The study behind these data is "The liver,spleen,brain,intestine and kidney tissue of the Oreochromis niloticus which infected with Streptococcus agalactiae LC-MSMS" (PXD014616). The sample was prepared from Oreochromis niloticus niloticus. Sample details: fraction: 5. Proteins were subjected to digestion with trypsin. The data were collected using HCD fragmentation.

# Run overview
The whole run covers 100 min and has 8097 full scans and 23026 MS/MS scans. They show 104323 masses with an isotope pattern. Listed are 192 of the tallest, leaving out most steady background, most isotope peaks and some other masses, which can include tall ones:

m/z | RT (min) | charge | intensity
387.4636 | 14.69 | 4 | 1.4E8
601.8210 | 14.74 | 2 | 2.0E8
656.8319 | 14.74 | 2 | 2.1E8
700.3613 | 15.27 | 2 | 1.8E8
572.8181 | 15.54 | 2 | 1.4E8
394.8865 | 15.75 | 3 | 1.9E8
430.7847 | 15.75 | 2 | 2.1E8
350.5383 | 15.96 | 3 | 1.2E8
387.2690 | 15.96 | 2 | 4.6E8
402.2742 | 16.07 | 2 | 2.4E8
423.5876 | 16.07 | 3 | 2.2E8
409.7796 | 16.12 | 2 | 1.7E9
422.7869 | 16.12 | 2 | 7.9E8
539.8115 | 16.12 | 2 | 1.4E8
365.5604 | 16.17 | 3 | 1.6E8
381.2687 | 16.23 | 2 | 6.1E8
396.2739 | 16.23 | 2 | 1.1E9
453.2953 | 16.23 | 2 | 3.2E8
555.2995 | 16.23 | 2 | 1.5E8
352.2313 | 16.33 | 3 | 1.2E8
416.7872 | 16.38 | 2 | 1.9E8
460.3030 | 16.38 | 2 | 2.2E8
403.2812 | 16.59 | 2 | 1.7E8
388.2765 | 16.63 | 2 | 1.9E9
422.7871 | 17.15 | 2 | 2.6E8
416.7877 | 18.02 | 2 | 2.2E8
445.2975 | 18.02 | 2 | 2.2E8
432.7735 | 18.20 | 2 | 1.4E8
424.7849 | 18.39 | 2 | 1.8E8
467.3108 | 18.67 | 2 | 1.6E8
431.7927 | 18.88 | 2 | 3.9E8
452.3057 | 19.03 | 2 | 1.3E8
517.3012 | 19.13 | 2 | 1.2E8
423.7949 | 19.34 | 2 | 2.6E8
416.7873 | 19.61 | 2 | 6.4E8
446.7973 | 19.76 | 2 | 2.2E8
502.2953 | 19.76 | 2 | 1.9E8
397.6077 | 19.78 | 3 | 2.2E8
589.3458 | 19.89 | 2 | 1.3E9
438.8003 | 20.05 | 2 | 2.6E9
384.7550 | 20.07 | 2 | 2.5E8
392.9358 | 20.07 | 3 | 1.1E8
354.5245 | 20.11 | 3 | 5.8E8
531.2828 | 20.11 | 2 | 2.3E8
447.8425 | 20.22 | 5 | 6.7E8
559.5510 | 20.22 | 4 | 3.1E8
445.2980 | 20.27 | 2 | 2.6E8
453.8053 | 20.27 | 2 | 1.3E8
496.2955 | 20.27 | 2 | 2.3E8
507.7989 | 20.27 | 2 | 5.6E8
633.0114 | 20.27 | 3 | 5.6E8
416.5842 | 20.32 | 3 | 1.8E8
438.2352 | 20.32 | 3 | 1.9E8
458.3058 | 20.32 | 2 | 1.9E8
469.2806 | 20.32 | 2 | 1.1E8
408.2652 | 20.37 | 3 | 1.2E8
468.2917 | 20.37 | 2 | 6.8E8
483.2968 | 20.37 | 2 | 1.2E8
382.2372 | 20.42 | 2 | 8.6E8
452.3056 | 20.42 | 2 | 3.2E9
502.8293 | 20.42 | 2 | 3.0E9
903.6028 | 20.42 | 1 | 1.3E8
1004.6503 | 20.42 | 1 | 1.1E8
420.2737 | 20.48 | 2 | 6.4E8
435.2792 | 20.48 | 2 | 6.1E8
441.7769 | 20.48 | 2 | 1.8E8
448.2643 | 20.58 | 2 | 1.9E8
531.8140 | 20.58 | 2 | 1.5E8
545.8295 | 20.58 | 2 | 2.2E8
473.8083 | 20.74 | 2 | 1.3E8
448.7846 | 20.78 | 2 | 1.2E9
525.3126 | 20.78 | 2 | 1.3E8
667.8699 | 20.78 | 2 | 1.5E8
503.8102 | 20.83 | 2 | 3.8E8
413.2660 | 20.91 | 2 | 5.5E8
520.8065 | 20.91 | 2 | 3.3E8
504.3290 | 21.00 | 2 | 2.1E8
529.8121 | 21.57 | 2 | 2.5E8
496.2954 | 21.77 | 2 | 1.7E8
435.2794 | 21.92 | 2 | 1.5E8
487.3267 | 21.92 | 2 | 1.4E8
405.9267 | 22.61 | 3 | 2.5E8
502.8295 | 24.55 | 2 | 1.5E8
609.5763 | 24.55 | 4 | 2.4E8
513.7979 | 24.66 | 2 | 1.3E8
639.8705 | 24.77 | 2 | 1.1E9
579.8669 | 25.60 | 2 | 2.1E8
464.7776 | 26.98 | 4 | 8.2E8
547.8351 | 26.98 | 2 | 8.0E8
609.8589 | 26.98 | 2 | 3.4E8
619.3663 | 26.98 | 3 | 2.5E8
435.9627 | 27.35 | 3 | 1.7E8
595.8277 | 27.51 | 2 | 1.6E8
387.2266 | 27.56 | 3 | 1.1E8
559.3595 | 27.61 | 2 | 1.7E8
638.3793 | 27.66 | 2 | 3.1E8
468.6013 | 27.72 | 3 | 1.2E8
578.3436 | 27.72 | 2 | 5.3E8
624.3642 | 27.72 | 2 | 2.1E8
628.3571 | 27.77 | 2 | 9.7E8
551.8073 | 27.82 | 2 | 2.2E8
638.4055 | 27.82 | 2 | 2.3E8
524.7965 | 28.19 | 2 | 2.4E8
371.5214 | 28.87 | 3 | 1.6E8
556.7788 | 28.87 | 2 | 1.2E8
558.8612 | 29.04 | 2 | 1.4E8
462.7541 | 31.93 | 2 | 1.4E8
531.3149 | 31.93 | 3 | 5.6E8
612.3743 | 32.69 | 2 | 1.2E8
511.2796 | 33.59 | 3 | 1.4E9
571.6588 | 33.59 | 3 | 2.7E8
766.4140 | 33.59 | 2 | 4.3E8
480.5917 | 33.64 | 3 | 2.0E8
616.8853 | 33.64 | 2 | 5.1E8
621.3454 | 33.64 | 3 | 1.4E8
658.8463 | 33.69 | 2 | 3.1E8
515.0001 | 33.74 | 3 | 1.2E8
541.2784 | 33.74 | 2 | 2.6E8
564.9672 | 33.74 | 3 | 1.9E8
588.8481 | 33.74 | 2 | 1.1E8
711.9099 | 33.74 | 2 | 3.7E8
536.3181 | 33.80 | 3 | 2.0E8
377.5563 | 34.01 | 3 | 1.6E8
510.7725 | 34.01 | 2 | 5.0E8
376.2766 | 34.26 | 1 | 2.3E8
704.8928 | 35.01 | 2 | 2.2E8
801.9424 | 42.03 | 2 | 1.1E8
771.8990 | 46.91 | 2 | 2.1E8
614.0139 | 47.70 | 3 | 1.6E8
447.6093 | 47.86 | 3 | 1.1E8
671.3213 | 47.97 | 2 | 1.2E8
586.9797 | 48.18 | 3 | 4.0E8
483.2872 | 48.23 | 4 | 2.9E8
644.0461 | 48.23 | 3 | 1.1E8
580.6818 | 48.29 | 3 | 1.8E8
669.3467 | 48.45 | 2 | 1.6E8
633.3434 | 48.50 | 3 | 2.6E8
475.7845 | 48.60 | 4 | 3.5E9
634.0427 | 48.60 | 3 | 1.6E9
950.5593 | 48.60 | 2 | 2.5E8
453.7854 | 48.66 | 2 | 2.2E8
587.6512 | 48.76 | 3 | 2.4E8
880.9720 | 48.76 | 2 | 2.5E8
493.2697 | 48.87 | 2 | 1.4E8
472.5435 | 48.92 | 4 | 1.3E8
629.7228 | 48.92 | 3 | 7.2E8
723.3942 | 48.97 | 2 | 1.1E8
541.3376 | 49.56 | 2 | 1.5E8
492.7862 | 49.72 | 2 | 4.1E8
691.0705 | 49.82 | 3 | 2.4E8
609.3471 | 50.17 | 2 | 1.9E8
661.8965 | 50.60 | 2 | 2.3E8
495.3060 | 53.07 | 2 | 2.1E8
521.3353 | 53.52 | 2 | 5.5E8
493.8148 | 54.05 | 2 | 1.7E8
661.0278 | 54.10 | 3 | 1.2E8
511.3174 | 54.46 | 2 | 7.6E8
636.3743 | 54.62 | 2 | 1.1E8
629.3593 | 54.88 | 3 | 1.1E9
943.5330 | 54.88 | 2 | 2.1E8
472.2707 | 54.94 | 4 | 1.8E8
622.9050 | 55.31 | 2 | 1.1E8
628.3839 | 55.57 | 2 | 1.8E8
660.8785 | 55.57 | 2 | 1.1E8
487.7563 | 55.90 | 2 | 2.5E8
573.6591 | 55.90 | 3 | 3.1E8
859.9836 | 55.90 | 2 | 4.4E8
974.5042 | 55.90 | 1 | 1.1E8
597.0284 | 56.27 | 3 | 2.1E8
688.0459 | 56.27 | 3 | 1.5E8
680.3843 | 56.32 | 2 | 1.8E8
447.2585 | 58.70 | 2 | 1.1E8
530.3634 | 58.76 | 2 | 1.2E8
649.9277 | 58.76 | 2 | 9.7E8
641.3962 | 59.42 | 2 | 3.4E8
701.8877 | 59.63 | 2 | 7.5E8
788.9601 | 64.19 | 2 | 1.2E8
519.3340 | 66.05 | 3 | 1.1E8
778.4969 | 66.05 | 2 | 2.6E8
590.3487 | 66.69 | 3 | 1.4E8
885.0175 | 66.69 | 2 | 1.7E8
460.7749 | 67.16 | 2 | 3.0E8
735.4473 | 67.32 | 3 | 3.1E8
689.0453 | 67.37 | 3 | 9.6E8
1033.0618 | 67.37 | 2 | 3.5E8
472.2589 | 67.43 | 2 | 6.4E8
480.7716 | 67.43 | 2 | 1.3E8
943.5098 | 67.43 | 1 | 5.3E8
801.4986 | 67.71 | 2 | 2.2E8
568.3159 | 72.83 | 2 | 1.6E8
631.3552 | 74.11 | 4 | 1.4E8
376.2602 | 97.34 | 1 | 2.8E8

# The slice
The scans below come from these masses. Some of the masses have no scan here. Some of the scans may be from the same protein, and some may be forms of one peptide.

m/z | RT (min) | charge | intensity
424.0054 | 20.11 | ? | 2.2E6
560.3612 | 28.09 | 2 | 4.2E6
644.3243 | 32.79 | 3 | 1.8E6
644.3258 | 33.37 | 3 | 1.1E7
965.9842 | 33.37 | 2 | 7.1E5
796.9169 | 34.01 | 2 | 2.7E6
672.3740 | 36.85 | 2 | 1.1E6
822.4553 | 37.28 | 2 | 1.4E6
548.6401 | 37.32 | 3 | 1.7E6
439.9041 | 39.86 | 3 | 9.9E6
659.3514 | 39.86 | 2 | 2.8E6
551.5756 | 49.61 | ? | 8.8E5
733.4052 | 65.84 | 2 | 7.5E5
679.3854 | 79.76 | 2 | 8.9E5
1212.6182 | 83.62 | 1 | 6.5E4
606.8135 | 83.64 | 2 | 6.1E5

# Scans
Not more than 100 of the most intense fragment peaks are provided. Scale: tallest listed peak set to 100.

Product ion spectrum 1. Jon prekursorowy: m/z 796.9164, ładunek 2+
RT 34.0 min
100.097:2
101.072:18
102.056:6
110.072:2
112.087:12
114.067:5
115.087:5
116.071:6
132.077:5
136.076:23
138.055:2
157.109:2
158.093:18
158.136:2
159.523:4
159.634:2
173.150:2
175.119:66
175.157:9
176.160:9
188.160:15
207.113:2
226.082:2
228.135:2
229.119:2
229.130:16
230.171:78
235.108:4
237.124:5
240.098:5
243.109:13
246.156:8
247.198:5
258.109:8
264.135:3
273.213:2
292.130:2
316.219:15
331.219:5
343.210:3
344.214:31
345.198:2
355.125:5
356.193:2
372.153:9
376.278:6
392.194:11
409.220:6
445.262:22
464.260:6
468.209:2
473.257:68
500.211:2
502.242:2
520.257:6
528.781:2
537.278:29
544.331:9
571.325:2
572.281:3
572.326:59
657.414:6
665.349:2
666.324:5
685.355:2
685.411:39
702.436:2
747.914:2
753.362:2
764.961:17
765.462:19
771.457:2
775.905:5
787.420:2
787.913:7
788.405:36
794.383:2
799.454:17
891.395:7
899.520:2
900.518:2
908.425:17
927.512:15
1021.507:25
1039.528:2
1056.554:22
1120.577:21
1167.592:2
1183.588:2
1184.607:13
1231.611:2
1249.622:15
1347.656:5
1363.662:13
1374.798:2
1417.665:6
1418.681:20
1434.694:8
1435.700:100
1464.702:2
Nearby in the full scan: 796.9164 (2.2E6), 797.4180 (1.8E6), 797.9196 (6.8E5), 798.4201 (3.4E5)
Ions assigned: 175.119 [y1 +R], 246.156 [y2 +A], 409.220 [y3 +Y], 537.278 [y4 +Q], 666.324 [y5 +E], 794.383 [y6 +Q], 908.425 [y7 +N], 1021.507 [y8 +I], 1120.577 [y9 +V], 1249.622 [y10 +E], 344.214 [b1 +[TMT6plex]-N], 473.257 [b2 +E], 572.326 [b3 +V], 685.411 [b4 +I], 799.454 [b5 +N], 927.512 [b6 +Q], 1056.554 [b7 +E], 1184.607 [b8 +Q], 157.109 [y1-H2O], 158.093 [y1-NH3], 229.130 [y2-NH3], 392.194 [y3-NH3], 520.257 [y4-NH3], 891.395 [y7-NH3], 1231.611 [y10-H2O], 1039.528 [b7-NH3], 1167.592 [b8-NH3], 316.219 [a1], 445.262 [a2], 544.331 [a3], 657.414 [a4], 771.457 [a5], 899.520 [a6], 787.913 [parent-H2O++], 788.405 [parent-NH3++], 207.113 [YA-CO internal], 228.135 [IN internal], 229.119 [EV internal], 235.108 [YA internal], 240.098 [QE-H2O internal], 243.109 [NQ internal], 258.109 [QE internal], 264.135 [QY-CO internal], 292.130 [QY internal], 356.193 [INQ internal], 372.153 [NQE internal], 500.211 [NQEQ internal], 101.072 [imm(Q)], 102.056 [imm(E)], 112.087 [imm(R-NH3)], 136.076 [imm(Y)], 230.171 [whole tag], 900.518 [a6 isotope]
Proposed sequence: [TMT6plex]-NEVINQEQYAR (0.99)

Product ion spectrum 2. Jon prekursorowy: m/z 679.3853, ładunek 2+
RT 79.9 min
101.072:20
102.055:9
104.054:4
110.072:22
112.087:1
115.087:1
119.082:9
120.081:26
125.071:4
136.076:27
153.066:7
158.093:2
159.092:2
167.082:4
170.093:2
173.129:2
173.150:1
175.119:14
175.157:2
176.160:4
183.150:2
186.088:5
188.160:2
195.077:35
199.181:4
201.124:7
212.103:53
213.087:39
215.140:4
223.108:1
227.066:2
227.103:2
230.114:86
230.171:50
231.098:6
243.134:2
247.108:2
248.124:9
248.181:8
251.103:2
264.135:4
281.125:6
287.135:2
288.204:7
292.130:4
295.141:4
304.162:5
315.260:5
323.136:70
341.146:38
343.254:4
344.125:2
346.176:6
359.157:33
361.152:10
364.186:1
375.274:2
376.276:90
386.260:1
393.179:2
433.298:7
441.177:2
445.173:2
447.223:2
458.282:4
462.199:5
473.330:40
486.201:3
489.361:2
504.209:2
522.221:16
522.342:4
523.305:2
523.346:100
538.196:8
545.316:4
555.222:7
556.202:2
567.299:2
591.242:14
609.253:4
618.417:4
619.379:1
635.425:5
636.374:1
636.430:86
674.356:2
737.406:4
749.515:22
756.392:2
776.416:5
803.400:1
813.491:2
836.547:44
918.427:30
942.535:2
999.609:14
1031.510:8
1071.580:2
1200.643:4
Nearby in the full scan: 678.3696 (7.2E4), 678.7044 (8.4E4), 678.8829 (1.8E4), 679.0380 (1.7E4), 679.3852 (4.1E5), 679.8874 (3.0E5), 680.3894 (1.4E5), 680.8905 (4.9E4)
Ions assigned: 376.276 [y1 +K[TMT6plex]], 523.346 [y2 +F], 636.430 [y3 +L], 749.515 [y4 +I], 836.547 [y5 +S], 999.609 [y6 +Y], 231.098 [b2 +[Acetyl]-ST], 359.157 [b3 +Q], 522.221 [b4 +Y], 609.253 [b5 +S], 618.417 [y3-H2O], 213.087 [b2-H2O], 341.146 [b3-H2O], 504.209 [b4-H2O], 591.242 [b5-H2O], 102.055 [a1], 173.129 [SI-CO internal], 201.124 [SI internal], 212.103 [TQ-H2O internal], 223.108 [YS-CO internal], 230.114 [TQ internal], 251.103 [YS internal], 264.135 [QY-CO internal], 292.130 [QY internal], 346.176 [YSI-H2O internal], 364.186 [YSI internal], 393.179 [TQY internal], 101.072 [imm(Q)], 120.081 [imm(F)], 136.076 [imm(Y)], 230.171 [whole tag]
Proposed sequence: [Acetyl]-STQYSILFK[TMT6plex] (0.99)

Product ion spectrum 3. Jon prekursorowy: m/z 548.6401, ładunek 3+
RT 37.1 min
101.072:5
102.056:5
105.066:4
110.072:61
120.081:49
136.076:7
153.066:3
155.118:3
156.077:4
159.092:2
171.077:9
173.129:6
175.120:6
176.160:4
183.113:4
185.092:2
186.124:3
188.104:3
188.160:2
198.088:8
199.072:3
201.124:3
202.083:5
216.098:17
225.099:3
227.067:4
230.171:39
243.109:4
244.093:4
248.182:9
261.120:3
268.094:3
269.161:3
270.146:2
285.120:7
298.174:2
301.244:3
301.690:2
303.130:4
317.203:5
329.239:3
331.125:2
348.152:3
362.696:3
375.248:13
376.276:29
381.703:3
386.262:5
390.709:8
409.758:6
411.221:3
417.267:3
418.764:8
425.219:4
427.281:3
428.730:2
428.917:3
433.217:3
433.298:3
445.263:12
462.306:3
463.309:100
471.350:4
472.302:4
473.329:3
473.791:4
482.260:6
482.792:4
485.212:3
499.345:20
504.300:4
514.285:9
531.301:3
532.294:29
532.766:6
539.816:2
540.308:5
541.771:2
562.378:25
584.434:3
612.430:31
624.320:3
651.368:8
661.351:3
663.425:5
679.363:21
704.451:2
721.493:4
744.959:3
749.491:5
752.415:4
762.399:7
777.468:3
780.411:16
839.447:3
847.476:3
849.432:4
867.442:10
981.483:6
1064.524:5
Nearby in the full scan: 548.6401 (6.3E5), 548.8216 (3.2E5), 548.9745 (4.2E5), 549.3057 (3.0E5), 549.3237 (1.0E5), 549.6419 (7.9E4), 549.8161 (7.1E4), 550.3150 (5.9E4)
Ions assigned: 376.276 [y1 +K[TMT6plex]], 463.309 [y2 +S], 562.378 [y3 +V], 663.425 [y4 +T], 777.468 [y5 +N], 317.203 [b1 +[TMT6plex]-S], 445.263 [b2 +Q], 532.294 [b3 +S], 679.363 [b4 +F], 780.411 [b5 +T], 867.442 [b6 +S], 981.483 [b7 +N], 847.476 [y6-NH3], 514.285 [b3-H2O], 661.351 [b4-H2O], 762.399 [b5-H2O], 849.432 [b6-H2O], 1064.524 [b8-H2O], 417.267 [a2], 504.300 [a3], 651.368 [a4], 752.415 [a5], 839.447 [a6], 173.129 [TV-CO internal], 183.113 [TV-H2O internal], 188.104 [QS-CO internal], 198.088 [QS-H2O internal], 201.124 [TV internal], 202.083 [SN internal], 216.098 [QS internal], 285.120 [TSN-H2O internal], 303.130 [TSN internal], 101.072 [imm(Q)], 120.081 [imm(F)], 230.171 [whole tag]
Proposed sequence: [TMT6plex]-SQSFTSNTVSK[TMT6plex] (0.99)

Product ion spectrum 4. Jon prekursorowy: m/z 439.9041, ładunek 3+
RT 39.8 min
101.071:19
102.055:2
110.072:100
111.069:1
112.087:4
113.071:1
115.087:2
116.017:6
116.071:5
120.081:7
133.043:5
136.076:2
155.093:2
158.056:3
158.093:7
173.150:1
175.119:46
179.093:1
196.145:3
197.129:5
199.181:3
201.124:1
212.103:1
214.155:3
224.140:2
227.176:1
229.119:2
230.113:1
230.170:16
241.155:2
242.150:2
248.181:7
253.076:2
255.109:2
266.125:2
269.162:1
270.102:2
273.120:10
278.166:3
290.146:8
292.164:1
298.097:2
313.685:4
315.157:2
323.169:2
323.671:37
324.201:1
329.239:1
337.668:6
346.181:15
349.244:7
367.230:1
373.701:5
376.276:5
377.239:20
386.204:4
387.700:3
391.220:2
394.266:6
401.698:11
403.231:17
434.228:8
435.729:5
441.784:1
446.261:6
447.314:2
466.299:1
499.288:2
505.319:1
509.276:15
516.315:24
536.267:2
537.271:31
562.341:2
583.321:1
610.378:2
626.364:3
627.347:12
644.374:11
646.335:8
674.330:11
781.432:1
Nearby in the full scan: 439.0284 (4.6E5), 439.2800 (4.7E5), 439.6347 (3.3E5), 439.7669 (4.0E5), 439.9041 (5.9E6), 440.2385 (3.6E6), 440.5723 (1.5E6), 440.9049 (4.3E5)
Ions assigned: 175.119 [y1 +R], 290.146 [y2 +D], 403.231 [y3 +L], 516.315 [y4 +L], 644.374 [y5 +Q], 781.432 [y6 +H], 391.220 [y6++], 377.239 [b1 +[TMT6plex]-F], 537.271 [b2 +C[Carbamidomethyl]], 674.330 [b3 +H], 337.668 [b3++], 401.698 [b4++ +Q], 158.093 [y1-NH3], 273.120 [y2-NH3], 386.204 [y3-NH3], 499.288 [y4-NH3], 626.364 [y5-H2O], 627.347 [y5-NH3], 313.685 [y5-H2O++], 349.244 [a1], 509.276 [a2], 646.335 [a3], 434.228 [parent-NH3+++], 199.181 [LL-CO internal], 201.124 [LD-CO internal], 214.155 [QL-CO internal], 227.176 [LL internal], 229.119 [LD internal], 242.150 [QL internal], 266.125 [HQ internal], 270.102 [C[Carbamidomethyl]H-CO internal], 298.097 [C[Carbamidomethyl]H internal], 101.071 [imm(Q)], 110.072 [imm(H)], 112.087 [imm(R-NH3)], 120.081 [imm(F)], 133.043 [imm(C(cam))], 230.170 [whole tag]
Proposed sequence: [TMT6plex]-FC[Carbamidomethyl]HQLLDR (0.99)

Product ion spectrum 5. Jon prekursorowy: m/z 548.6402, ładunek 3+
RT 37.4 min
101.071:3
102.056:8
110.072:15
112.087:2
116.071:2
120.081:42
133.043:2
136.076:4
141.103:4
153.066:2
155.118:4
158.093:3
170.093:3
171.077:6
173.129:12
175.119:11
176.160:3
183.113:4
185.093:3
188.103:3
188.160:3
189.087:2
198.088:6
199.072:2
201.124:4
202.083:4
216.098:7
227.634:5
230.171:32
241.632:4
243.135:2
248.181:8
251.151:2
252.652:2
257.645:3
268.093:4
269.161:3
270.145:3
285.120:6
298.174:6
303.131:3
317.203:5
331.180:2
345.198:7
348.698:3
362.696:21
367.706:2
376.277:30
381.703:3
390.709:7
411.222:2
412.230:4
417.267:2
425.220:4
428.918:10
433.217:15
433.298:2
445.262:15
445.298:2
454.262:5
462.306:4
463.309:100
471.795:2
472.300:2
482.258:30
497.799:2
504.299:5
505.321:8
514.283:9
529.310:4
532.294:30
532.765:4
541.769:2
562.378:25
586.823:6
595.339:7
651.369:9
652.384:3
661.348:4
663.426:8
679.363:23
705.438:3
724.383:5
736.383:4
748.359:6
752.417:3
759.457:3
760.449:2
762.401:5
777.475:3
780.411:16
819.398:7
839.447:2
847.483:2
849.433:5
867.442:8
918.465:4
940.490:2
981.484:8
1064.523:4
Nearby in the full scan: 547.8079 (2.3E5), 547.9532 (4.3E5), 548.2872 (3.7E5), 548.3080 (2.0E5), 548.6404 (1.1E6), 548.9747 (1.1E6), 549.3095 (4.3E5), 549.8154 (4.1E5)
Same precursor as scan 3 and at about the same time. The peaks in common include that scan's b5, b6, b7, y1, y2, y3, y4 and y5.
Ions assigned: 376.277 [y1 +K[TMT6plex]], 463.309 [y2 +S], 562.378 [y3 +V], 663.426 [y4 +T], 777.475 [y5 +N], 317.203 [b1 +[TMT6plex]-S], 445.262 [b2 +Q], 532.294 [b3 +S], 679.363 [b4 +F], 780.411 [b5 +T], 867.442 [b6 +S], 981.484 [b7 +N], 445.298 [y2-H2O], 759.457 [y5-H2O], 760.449 [y5-NH3], 514.283 [b3-H2O], 661.348 [b4-H2O], 762.401 [b5-H2O], 849.433 [b6-H2O], 1064.523 [b8-H2O], 417.267 [a2], 504.299 [a3], 651.369 [a4], 752.417 [a5], 839.447 [a6], 171.077 [TS-H2O internal], 173.129 [TV-CO internal], 183.113 [TV-H2O internal], 188.103 [QS-CO internal], 189.087 [TS internal], 198.088 [QS-H2O internal], 201.124 [TV internal], 202.083 [SN internal], 216.098 [QS internal], 285.120 [TSN-H2O internal], 303.131 [TSN internal], 101.071 [imm(Q)], 120.081 [imm(F)], 230.171 [whole tag]
Proposed sequence: [TMT6plex]-SQSFTSNTVSK[TMT6plex] (0.99)

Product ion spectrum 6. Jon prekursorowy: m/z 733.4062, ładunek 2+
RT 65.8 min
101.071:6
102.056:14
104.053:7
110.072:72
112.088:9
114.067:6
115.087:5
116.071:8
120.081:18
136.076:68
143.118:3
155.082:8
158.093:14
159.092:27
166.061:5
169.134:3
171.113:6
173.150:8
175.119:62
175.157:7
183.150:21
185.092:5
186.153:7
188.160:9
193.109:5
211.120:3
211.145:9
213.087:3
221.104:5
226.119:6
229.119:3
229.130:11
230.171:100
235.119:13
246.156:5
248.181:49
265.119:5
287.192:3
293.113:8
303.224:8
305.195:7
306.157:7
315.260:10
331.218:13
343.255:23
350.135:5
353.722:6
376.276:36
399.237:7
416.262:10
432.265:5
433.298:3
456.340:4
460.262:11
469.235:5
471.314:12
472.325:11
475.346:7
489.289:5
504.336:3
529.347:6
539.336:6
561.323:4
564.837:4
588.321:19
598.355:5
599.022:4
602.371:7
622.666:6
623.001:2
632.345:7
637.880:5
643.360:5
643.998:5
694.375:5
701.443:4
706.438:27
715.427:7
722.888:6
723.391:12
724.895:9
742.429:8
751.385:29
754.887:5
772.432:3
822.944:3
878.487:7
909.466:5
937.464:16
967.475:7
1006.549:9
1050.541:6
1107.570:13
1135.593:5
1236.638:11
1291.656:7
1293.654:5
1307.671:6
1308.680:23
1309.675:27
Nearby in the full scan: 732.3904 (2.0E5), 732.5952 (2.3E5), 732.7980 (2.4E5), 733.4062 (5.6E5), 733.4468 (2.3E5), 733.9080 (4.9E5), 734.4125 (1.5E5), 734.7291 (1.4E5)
Ions assigned: 175.119 [y1 +R], 246.156 [y2 +A], 416.262 [y4 +GL], 529.347 [y5 +I], 715.427 [y6 +W], 878.487 [y7 +Y], 1006.549 [y8 +Q], 1135.593 [y9 +E], 331.218 [b1 +[TMT6plex]-T], 460.262 [b2 +E], 588.321 [b3 +Q], 751.385 [b4 +Y], 937.464 [b5 +W], 1050.541 [b6 +I], 1107.570 [b7 +G], 158.093 [y1-NH3], 229.130 [y2-NH3], 399.237 [y4-NH3], 303.224 [a1], 432.265 [a2], 723.391 [a4], 909.466 [a5], 724.895 [parent-NH3++], 101.071 [imm(Q)], 102.056 [imm(E)], 112.088 [imm(R-NH3)], 136.076 [imm(Y)], 159.092 [imm(W)], 230.171 [whole tag]
Proposed sequence: [TMT6plex]-TEQYWIGLAR (0.99)

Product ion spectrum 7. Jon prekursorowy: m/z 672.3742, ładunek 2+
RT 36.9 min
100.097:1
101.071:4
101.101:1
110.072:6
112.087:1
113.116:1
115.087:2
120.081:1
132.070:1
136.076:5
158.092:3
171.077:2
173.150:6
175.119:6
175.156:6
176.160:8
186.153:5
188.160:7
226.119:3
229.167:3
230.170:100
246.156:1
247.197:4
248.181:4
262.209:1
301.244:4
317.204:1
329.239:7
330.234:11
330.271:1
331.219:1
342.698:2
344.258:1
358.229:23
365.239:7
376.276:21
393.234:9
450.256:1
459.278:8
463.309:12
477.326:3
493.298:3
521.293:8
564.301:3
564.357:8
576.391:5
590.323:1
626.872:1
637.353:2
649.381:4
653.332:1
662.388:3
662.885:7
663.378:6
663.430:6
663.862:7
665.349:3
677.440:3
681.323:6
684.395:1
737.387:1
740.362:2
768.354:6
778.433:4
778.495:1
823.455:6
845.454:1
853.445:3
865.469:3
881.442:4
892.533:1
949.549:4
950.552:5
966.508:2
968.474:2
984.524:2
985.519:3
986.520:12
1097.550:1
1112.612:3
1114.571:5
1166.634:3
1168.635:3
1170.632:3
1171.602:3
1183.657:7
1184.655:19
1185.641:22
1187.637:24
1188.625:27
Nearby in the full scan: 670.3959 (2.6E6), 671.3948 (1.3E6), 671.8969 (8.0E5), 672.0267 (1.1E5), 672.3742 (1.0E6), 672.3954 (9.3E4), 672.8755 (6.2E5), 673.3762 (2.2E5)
Ions assigned: 376.276 [y1 +K[TMT6plex]], 463.309 [y2 +S], 576.391 [y3 +L], 663.430 [y4 +S], 823.455 [y5 +C[Carbamidomethyl]], 986.520 [y6 +Y], 358.229 [b1 +[TMT6plex]-Q], 521.293 [b2 +Y], 681.323 [b3 +C[Carbamidomethyl]], 768.354 [b4 +S], 881.442 [b5 +L], 968.474 [b6 +S], 330.234 [a1], 493.298 [a2], 653.332 [a3], 740.362 [a4], 853.445 [a5], 663.862 [parent-NH3++], 101.071 [imm(Q)], 136.076 [imm(Y)], 230.170 [whole tag]
Proposed sequence: [TMT6plex]-QYC[Carbamidomethyl]SLSK[TMT6plex] (0.99)

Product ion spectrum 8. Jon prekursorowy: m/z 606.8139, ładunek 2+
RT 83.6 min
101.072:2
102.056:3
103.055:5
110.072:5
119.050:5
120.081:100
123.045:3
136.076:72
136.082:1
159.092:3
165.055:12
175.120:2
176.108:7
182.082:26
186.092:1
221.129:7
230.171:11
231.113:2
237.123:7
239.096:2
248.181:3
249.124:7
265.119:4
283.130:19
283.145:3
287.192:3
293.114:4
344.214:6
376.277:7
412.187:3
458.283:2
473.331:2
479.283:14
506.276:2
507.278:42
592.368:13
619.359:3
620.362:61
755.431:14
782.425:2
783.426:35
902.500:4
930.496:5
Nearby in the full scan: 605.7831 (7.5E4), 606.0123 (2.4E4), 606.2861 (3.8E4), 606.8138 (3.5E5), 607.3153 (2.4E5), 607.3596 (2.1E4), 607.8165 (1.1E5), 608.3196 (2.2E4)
Ions assigned: 182.082 [y1 +Y], 283.130 [y2 +T], 287.192 [b1 +[TMT6plex]-G], 344.214 [b2 +G], 507.278 [b3 +Y], 620.362 [b4 +L], 783.426 [b5 +Y], 930.496 [b6 +F], 265.119 [y2-H2O], 412.187 [y3-H2O], 479.283 [a3], 592.368 [a4], 755.431 [a5], 902.500 [a6], 221.129 [FT-CO internal], 231.113 [FT-H2O internal], 249.124 [FT internal], 120.081 [imm(F)], 136.076 [imm(Y)], 230.171 [whole tag]
Proposed sequence: [TMT6plex]-GGYLYFTY (0.99)

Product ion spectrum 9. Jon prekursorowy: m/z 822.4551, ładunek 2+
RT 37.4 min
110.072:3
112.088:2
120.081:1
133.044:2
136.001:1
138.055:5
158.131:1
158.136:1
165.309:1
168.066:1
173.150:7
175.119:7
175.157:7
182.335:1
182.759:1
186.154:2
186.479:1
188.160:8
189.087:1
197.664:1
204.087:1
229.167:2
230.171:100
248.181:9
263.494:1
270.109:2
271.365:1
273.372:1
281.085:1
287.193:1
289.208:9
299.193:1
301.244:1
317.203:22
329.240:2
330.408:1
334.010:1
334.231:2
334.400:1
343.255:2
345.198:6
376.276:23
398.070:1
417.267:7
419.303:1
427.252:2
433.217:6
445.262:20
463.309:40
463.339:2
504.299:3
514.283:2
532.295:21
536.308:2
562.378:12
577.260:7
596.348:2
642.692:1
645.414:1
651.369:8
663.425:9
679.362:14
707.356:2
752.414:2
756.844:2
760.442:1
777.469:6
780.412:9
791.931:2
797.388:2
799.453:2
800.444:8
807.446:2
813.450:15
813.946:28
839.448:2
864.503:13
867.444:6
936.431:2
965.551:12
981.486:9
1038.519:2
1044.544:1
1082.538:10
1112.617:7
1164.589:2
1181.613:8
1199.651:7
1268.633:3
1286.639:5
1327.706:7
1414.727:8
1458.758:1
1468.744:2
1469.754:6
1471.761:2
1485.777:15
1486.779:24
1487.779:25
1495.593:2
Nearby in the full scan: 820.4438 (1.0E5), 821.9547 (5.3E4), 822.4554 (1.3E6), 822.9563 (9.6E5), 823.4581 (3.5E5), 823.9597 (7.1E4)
Same neutral mass as scan 3, in a different charge state and at about the same time. Shared peaks include scan 3's b5, b6, b7, y1, y2, y3, y4 and y5.
Ions assigned: 376.276 [y1 +K[TMT6plex]], 463.309 [y2 +S], 562.378 [y3 +V], 663.425 [y4 +T], 777.469 [y5 +N], 864.503 [y6 +S], 965.551 [y7 +T], 1112.617 [y8 +F], 1199.651 [y9 +S], 1327.706 [y10 +Q], 317.203 [b1 +[TMT6plex]-S], 445.262 [b2 +Q], 532.295 [b3 +S], 679.362 [b4 +F], 780.412 [b5 +T], 867.444 [b6 +S], 981.486 [b7 +N], 1082.538 [b8 +T], 1181.613 [b9 +V], 1268.633 [b10 +S], 645.414 [y4-H2O], 760.442 [y5-NH3], 427.252 [b2-H2O], 514.283 [b3-H2O], 289.208 [a1], 417.267 [a2], 504.299 [a3], 651.369 [a4], 752.414 [a5], 839.448 [a6], 813.450 [parent-H2O++], 813.946 [parent-NH3++], 189.087 [TS internal], 120.081 [imm(F)], 230.171 [whole tag]
Proposed sequence: [TMT6plex]-SQSFTSNTVSK[TMT6plex] (0.99)

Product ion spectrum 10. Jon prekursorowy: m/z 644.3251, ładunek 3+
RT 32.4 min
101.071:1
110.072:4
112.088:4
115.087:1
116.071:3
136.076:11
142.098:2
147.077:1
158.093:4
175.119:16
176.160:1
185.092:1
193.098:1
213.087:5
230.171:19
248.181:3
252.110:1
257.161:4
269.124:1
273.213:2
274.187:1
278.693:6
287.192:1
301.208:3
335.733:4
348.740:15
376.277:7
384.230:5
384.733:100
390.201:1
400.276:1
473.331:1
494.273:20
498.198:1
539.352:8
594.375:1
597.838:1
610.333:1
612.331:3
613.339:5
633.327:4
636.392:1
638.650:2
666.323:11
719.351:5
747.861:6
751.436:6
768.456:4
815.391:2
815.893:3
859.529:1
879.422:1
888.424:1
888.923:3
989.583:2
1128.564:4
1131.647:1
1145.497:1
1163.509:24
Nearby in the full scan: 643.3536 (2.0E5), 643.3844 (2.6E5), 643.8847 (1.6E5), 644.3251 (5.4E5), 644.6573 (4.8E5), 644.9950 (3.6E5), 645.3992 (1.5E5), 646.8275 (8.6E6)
Ions assigned: 175.119 [y1 +R], 274.187 [y2 +V], 494.273 [y4 +GY], 666.323 [y6 +GD], 1163.509 [y11], 287.192 [b1 +[TMT6plex]-G], 400.276 [b2 +I], 278.693 [b3++ +R], 768.456 [b5 +PD], 384.733 [b5++], 633.327 [b10++], 719.351 [b12++ +GD], 747.861 [b13++ +G], 158.093 [y1-NH3], 257.161 [y2-NH3], 1145.497 [y11-H2O], 539.352 [b3-NH3], 751.436 [b5-NH3], 638.650 [parent-NH3+++], 185.092 [PD-CO internal], 213.087 [PD internal], 269.124 [PGN internal], 498.198 [PGNNN[Deamidated] internal], 112.088 [imm(R-NH3)], 136.076 [imm(Y)], 230.171 [whole tag]
Proposed sequence: [TMT6plex]-GIRPDPGNNN[Deamidated]GDGYVR (0.85); else [TMT6plex]-GIRPDPGN[Deamidated]NNGDGYVR (0.05)
Too few site-determining ions to place the modification firmly.

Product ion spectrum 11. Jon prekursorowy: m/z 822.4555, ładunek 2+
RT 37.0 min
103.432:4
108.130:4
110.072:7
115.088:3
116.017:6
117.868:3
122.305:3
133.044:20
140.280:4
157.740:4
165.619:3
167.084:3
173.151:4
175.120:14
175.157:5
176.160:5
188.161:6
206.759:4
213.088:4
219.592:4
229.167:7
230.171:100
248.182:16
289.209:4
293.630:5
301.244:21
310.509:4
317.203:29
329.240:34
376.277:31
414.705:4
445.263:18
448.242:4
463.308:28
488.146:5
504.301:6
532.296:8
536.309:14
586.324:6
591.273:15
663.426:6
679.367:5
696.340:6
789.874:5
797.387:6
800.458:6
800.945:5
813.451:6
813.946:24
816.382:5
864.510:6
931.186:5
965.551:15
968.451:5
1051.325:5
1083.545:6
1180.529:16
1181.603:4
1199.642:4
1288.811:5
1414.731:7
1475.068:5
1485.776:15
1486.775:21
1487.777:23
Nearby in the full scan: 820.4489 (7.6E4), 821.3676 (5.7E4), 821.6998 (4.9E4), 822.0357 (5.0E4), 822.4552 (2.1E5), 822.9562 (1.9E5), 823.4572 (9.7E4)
The same precursor as scan 9 and at about the same time. Recurring here: that scan's b4, b9, y1, y2, y4, y6, y7 and y9.
Ions assigned: 376.277 [y1 +K[TMT6plex]], 463.308 [y2 +S], 663.426 [y4 +TV], 864.510 [y6 +SN], 965.551 [y7 +T], 1199.642 [y9 +SF], 317.203 [b1 +[TMT6plex]-S], 445.263 [b2 +Q], 532.296 [b3 +S], 679.367 [b4 +F], 1181.603 [b9], 289.209 [a1], 504.301 [a3], 813.451 [parent-H2O++], 813.946 [parent-NH3++], 230.171 [whole tag]
Proposed sequence: [TMT6plex]-SQSFTSNTVSK[TMT6plex] (0.99)

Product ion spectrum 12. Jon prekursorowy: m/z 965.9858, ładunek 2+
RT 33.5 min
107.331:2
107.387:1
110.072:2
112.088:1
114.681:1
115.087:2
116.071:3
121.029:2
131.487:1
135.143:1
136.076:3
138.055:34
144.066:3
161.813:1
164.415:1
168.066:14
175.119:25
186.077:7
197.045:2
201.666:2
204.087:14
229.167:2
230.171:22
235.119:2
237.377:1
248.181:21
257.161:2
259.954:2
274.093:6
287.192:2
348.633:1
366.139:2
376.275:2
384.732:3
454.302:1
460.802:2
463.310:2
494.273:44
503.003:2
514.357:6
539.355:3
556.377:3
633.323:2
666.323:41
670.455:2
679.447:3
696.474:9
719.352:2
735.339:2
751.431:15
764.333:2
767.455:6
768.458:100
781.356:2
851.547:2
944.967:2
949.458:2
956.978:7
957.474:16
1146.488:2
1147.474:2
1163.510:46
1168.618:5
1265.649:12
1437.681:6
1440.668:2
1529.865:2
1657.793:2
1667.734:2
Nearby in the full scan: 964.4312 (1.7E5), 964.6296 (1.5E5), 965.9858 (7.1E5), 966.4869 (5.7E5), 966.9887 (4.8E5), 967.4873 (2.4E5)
Same neutral mass as scan 10, in a different charge state. Shared peaks include that scan's b1, b5, b10++, b12++, y1, y4, y6 and y11.
Ions assigned: 175.119 [y1 +R], 494.273 [y4 +GYV], 666.323 [y6 +GD], 781.356 [y7 +N[Deamidated]], 1163.510 [y11], 287.192 [b1 +[TMT6plex]-G], 556.377 [b3 +IR], 768.458 [b5 +PD], 1265.649 [b10], 633.323 [b10++], 719.352 [b12++ +GD], 1657.793 [b14 +GY], 257.161 [y2-NH3], 1146.488 [y11-NH3], 539.355 [b3-NH3], 751.431 [b5-NH3], 956.978 [parent-H2O++], 957.474 [parent-NH3++], 112.088 [imm(R-NH3)], 136.076 [imm(Y)], 230.171 [whole tag]
Proposed sequence: [TMT6plex]-GIRPDPGNNN[Deamidated]GDGYVR (0.99)

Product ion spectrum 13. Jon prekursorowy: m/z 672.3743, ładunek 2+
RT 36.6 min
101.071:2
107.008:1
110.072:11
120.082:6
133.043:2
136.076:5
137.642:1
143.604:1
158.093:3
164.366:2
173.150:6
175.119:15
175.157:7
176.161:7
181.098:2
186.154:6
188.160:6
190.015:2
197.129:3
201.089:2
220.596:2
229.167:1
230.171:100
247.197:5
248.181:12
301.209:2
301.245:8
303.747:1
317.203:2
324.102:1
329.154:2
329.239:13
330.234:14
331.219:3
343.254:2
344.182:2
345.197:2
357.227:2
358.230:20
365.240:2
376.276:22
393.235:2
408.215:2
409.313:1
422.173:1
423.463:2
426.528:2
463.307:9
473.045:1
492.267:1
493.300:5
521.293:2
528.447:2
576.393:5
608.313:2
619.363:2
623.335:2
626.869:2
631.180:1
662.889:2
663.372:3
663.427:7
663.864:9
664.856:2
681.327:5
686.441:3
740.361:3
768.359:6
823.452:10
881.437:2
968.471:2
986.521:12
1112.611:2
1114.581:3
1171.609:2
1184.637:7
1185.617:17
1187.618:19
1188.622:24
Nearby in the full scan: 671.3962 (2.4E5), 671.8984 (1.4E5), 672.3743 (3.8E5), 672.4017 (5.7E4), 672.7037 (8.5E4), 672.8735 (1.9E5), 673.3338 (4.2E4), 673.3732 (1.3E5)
The same precursor as scan 7 and at about the same time. Shared peaks include that scan's b5, b6, y1, y2, y3, y4, y5 and y6.
Ions assigned: 376.276 [y1 +K[TMT6plex]], 463.307 [y2 +S], 576.393 [y3 +L], 663.427 [y4 +S], 823.452 [y5 +C[Carbamidomethyl]], 986.521 [y6 +Y], 358.230 [b1 +[TMT6plex]-Q], 521.293 [b2 +Y], 681.327 [b3 +C[Carbamidomethyl]], 768.359 [b4 +S], 881.437 [b5 +L], 968.471 [b6 +S], 330.234 [a1], 493.300 [a2], 740.361 [a4], 663.372 [parent-H2O++], 663.864 [parent-NH3++], 101.071 [imm(Q)], 133.043 [imm(C(cam))], 136.076 [imm(Y)], 230.171 [whole tag]
Proposed sequence: [TMT6plex]-QYC[Carbamidomethyl]SLSK[TMT6plex] (0.99)

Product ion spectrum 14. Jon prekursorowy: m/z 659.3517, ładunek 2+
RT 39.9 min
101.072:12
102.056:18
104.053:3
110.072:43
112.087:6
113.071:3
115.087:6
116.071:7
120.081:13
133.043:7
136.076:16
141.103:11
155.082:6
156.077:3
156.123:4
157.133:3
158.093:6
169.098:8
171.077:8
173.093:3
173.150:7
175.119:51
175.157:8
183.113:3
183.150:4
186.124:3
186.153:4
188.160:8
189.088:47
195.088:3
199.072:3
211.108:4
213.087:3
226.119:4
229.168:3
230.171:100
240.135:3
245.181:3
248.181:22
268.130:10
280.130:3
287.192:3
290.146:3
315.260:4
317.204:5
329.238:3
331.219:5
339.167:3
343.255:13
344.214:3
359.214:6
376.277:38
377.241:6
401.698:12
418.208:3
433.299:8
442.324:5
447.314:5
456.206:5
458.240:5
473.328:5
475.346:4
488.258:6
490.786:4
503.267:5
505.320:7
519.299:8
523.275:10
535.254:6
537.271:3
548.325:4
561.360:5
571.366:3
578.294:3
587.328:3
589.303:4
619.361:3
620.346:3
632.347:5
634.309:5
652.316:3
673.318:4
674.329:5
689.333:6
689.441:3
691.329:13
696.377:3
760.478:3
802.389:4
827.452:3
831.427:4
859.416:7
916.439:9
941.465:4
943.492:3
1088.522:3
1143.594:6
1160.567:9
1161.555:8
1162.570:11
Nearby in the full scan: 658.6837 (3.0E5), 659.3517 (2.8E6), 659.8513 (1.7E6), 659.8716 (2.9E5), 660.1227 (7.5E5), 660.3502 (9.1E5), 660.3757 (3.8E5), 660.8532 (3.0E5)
The same neutral mass as scan 4, in a different charge state and at about the same time. Recurring here: scan 4's b1, b2, b3, b4++, y1 and y2.
Ions assigned: 175.119 [y1 +R], 290.146 [y2 +D], 941.465 [y7], 377.241 [b1 +[TMT6plex]-F], 537.271 [b2 +C[Carbamidomethyl]], 674.329 [b3 +H], 802.389 [b4 +Q], 401.698 [b4++], 458.240 [b5++ +L], 1143.594 [b7 +LD], 158.093 [y1-NH3], 101.072 [imm(Q)], 110.072 [imm(H)], 112.087 [imm(R-NH3)], 120.081 [imm(F)], 133.043 [imm(C(cam))], 230.171 [whole tag]
Proposed sequence: [TMT6plex]-FC[Carbamidomethyl]HQLLDR (0.98)

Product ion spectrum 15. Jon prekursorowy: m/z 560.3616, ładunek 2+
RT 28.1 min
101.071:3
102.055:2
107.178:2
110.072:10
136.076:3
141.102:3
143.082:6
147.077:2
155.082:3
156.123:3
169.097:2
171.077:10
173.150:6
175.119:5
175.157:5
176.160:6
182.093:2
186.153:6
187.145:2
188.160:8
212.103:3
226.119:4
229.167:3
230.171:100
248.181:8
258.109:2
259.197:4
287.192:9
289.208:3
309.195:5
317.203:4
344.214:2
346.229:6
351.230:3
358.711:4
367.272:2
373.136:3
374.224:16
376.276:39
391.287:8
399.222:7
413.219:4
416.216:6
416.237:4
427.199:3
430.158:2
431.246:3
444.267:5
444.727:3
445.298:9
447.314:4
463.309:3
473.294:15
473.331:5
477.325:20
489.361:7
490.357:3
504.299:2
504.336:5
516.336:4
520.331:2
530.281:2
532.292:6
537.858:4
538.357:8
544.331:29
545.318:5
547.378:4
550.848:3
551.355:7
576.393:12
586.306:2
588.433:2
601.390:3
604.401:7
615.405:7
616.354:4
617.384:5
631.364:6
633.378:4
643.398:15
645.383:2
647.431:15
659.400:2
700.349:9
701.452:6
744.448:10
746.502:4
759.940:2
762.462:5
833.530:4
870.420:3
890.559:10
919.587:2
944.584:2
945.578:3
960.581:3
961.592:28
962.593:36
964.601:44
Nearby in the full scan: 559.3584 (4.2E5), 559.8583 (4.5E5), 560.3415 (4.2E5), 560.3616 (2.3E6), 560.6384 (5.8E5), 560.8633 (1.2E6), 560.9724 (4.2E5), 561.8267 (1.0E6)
Ions assigned: 376.276 [y1 +K[TMT6plex]], 463.309 [y2 +S], 576.393 [y3 +I], 746.502 [y5 +LG], 317.203 [b1 +[TMT6plex]-S], 374.224 [b2 +G], 544.331 [b4 +LG], 744.448 [b6 +IS], 445.298 [y2-H2O], 615.405 [y4-H2O], 289.208 [a1], 346.229 [a2], 516.336 [a4], 551.355 [parent-H2O++], 230.171 [whole tag]
Proposed sequence: [TMT6plex]-SGLGISK[TMT6plex] (0.25)

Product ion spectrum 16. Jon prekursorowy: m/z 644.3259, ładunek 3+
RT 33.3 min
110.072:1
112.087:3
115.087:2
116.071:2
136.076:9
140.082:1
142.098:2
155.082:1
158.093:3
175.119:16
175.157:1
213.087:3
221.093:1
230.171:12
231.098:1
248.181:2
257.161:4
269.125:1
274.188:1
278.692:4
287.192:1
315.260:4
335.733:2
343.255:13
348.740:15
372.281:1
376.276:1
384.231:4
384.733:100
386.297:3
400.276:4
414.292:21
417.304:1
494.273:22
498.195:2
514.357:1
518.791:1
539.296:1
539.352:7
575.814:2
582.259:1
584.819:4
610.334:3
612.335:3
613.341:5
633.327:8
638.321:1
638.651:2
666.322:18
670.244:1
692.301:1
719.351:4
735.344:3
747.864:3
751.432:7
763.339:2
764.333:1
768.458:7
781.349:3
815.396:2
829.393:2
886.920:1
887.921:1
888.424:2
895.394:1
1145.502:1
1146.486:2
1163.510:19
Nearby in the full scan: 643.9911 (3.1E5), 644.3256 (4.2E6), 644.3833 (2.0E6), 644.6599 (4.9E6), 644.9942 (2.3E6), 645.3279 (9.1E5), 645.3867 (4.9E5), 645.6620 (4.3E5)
Same neutral mass as scan 12, at another charge and at about the same time. The peaks in common include scan 12's b5, b10++, b12++, y1, y4, y6, y7 and y11.
Ions assigned: 175.119 [y1 +R], 274.188 [y2 +V], 494.273 [y4 +GY], 666.322 [y6 +GD], 781.349 [y7 +N[Deamidated]], 895.394 [y8 +N], 1163.510 [y11 +PGN], 582.259 [y11++], 287.192 [b1 +[TMT6plex]-G], 400.276 [b2 +I], 278.692 [b3++ +R], 768.458 [b5 +PD], 384.733 [b5++], 518.791 [b8++ +PGN], 575.814 [b9++ +N], 633.327 [b10++ +N[Deamidated]], 719.351 [b12++ +GD], 747.864 [b13++ +G], 829.393 [b14++ +Y], 158.093 [y1-NH3], 257.161 [y2-NH3], 763.339 [y7-H2O], 1145.502 [y11-H2O], 1146.486 [y11-NH3], 539.352 [b3-NH3], 751.432 [b5-NH3], 372.281 [a2], 638.321 [parent-H2O+++], 638.651 [parent-NH3+++], 155.082 [PG internal], 213.087 [PD internal], 221.093 [GY internal], 269.125 [PGN internal], 498.195 [PGNNN[Deamidated] internal], 112.087 [imm(R-NH3)], 136.076 [imm(Y)], 230.171 [whole tag]
Proposed sequence: [TMT6plex]-GIRPDPGNNN[Deamidated]GDGYVR (0.99)

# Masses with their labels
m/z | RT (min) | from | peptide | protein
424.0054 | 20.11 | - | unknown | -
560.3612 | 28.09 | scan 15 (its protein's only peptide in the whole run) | [TMT6plex]-SGLGISK[TMT6plex] (only a guess) | Calcium-binding mitochondrial carrier protein SCaMC-1 (I3JV48), if the peptide is right (rests on one peptide)
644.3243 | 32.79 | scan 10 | [TMT6plex]-GIRPDPGNNN[Deamidated]GDGYVR (site uncertain) | C2 domain-containing protein (A0A669DFV8)
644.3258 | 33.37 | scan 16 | [TMT6plex]-GIRPDPGNNN[Deamidated]GDGYVR | C2 domain-containing protein (A0A669DFV8)
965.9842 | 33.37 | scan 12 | [TMT6plex]-GIRPDPGNNN[Deamidated]GDGYVR | C2 domain-containing protein (A0A669DFV8)
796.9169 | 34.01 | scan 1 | [TMT6plex]-NEVINQEQYAR | pycard
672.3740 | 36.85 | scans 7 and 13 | [TMT6plex]-QYC[Carbamidomethyl]SLSK[TMT6plex] | C2 domain-containing protein (A0A669DFV8)
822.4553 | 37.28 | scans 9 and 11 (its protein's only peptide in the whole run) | [TMT6plex]-SQSFTSNTVSK[TMT6plex] | CAVIN2 (rests on one peptide)
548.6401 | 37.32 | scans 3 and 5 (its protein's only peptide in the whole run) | [TMT6plex]-SQSFTSNTVSK[TMT6plex] | CAVIN2 (rests on one peptide)
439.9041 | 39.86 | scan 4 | [TMT6plex]-FC[Carbamidomethyl]HQLLDR | pycard
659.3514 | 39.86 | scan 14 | [TMT6plex]-FC[Carbamidomethyl]HQLLDR | pycard
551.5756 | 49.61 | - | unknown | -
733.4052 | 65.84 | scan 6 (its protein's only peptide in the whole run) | [TMT6plex]-TEQYWIGLAR | KLHDC4 (rests on one peptide)
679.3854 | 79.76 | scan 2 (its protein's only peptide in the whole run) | [Acetyl]-STQYSILFK[TMT6plex] | SKIC8 (rests on one peptide)
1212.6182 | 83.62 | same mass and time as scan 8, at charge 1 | [TMT6plex]-GGYLYFTY | C2 domain-containing protein (A0A669DFV8)
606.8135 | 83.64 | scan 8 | [TMT6plex]-GGYLYFTY | C2 domain-containing protein (A0A669DFV8)

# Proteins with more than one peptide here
- Scans 1, 4 and 14: 2 peptides of PYD and CARD domain containing (pycard, I3J1M6). These scans cover residues 24-31 and 143-153 of its 201 residues.
- Scans 7, 8, 10, 12, 13 and 16: 3 peptides of C2 domain-containing protein (A0A669DFV8). These scans cover residues 31-46 and 111-125 of its 128 residues.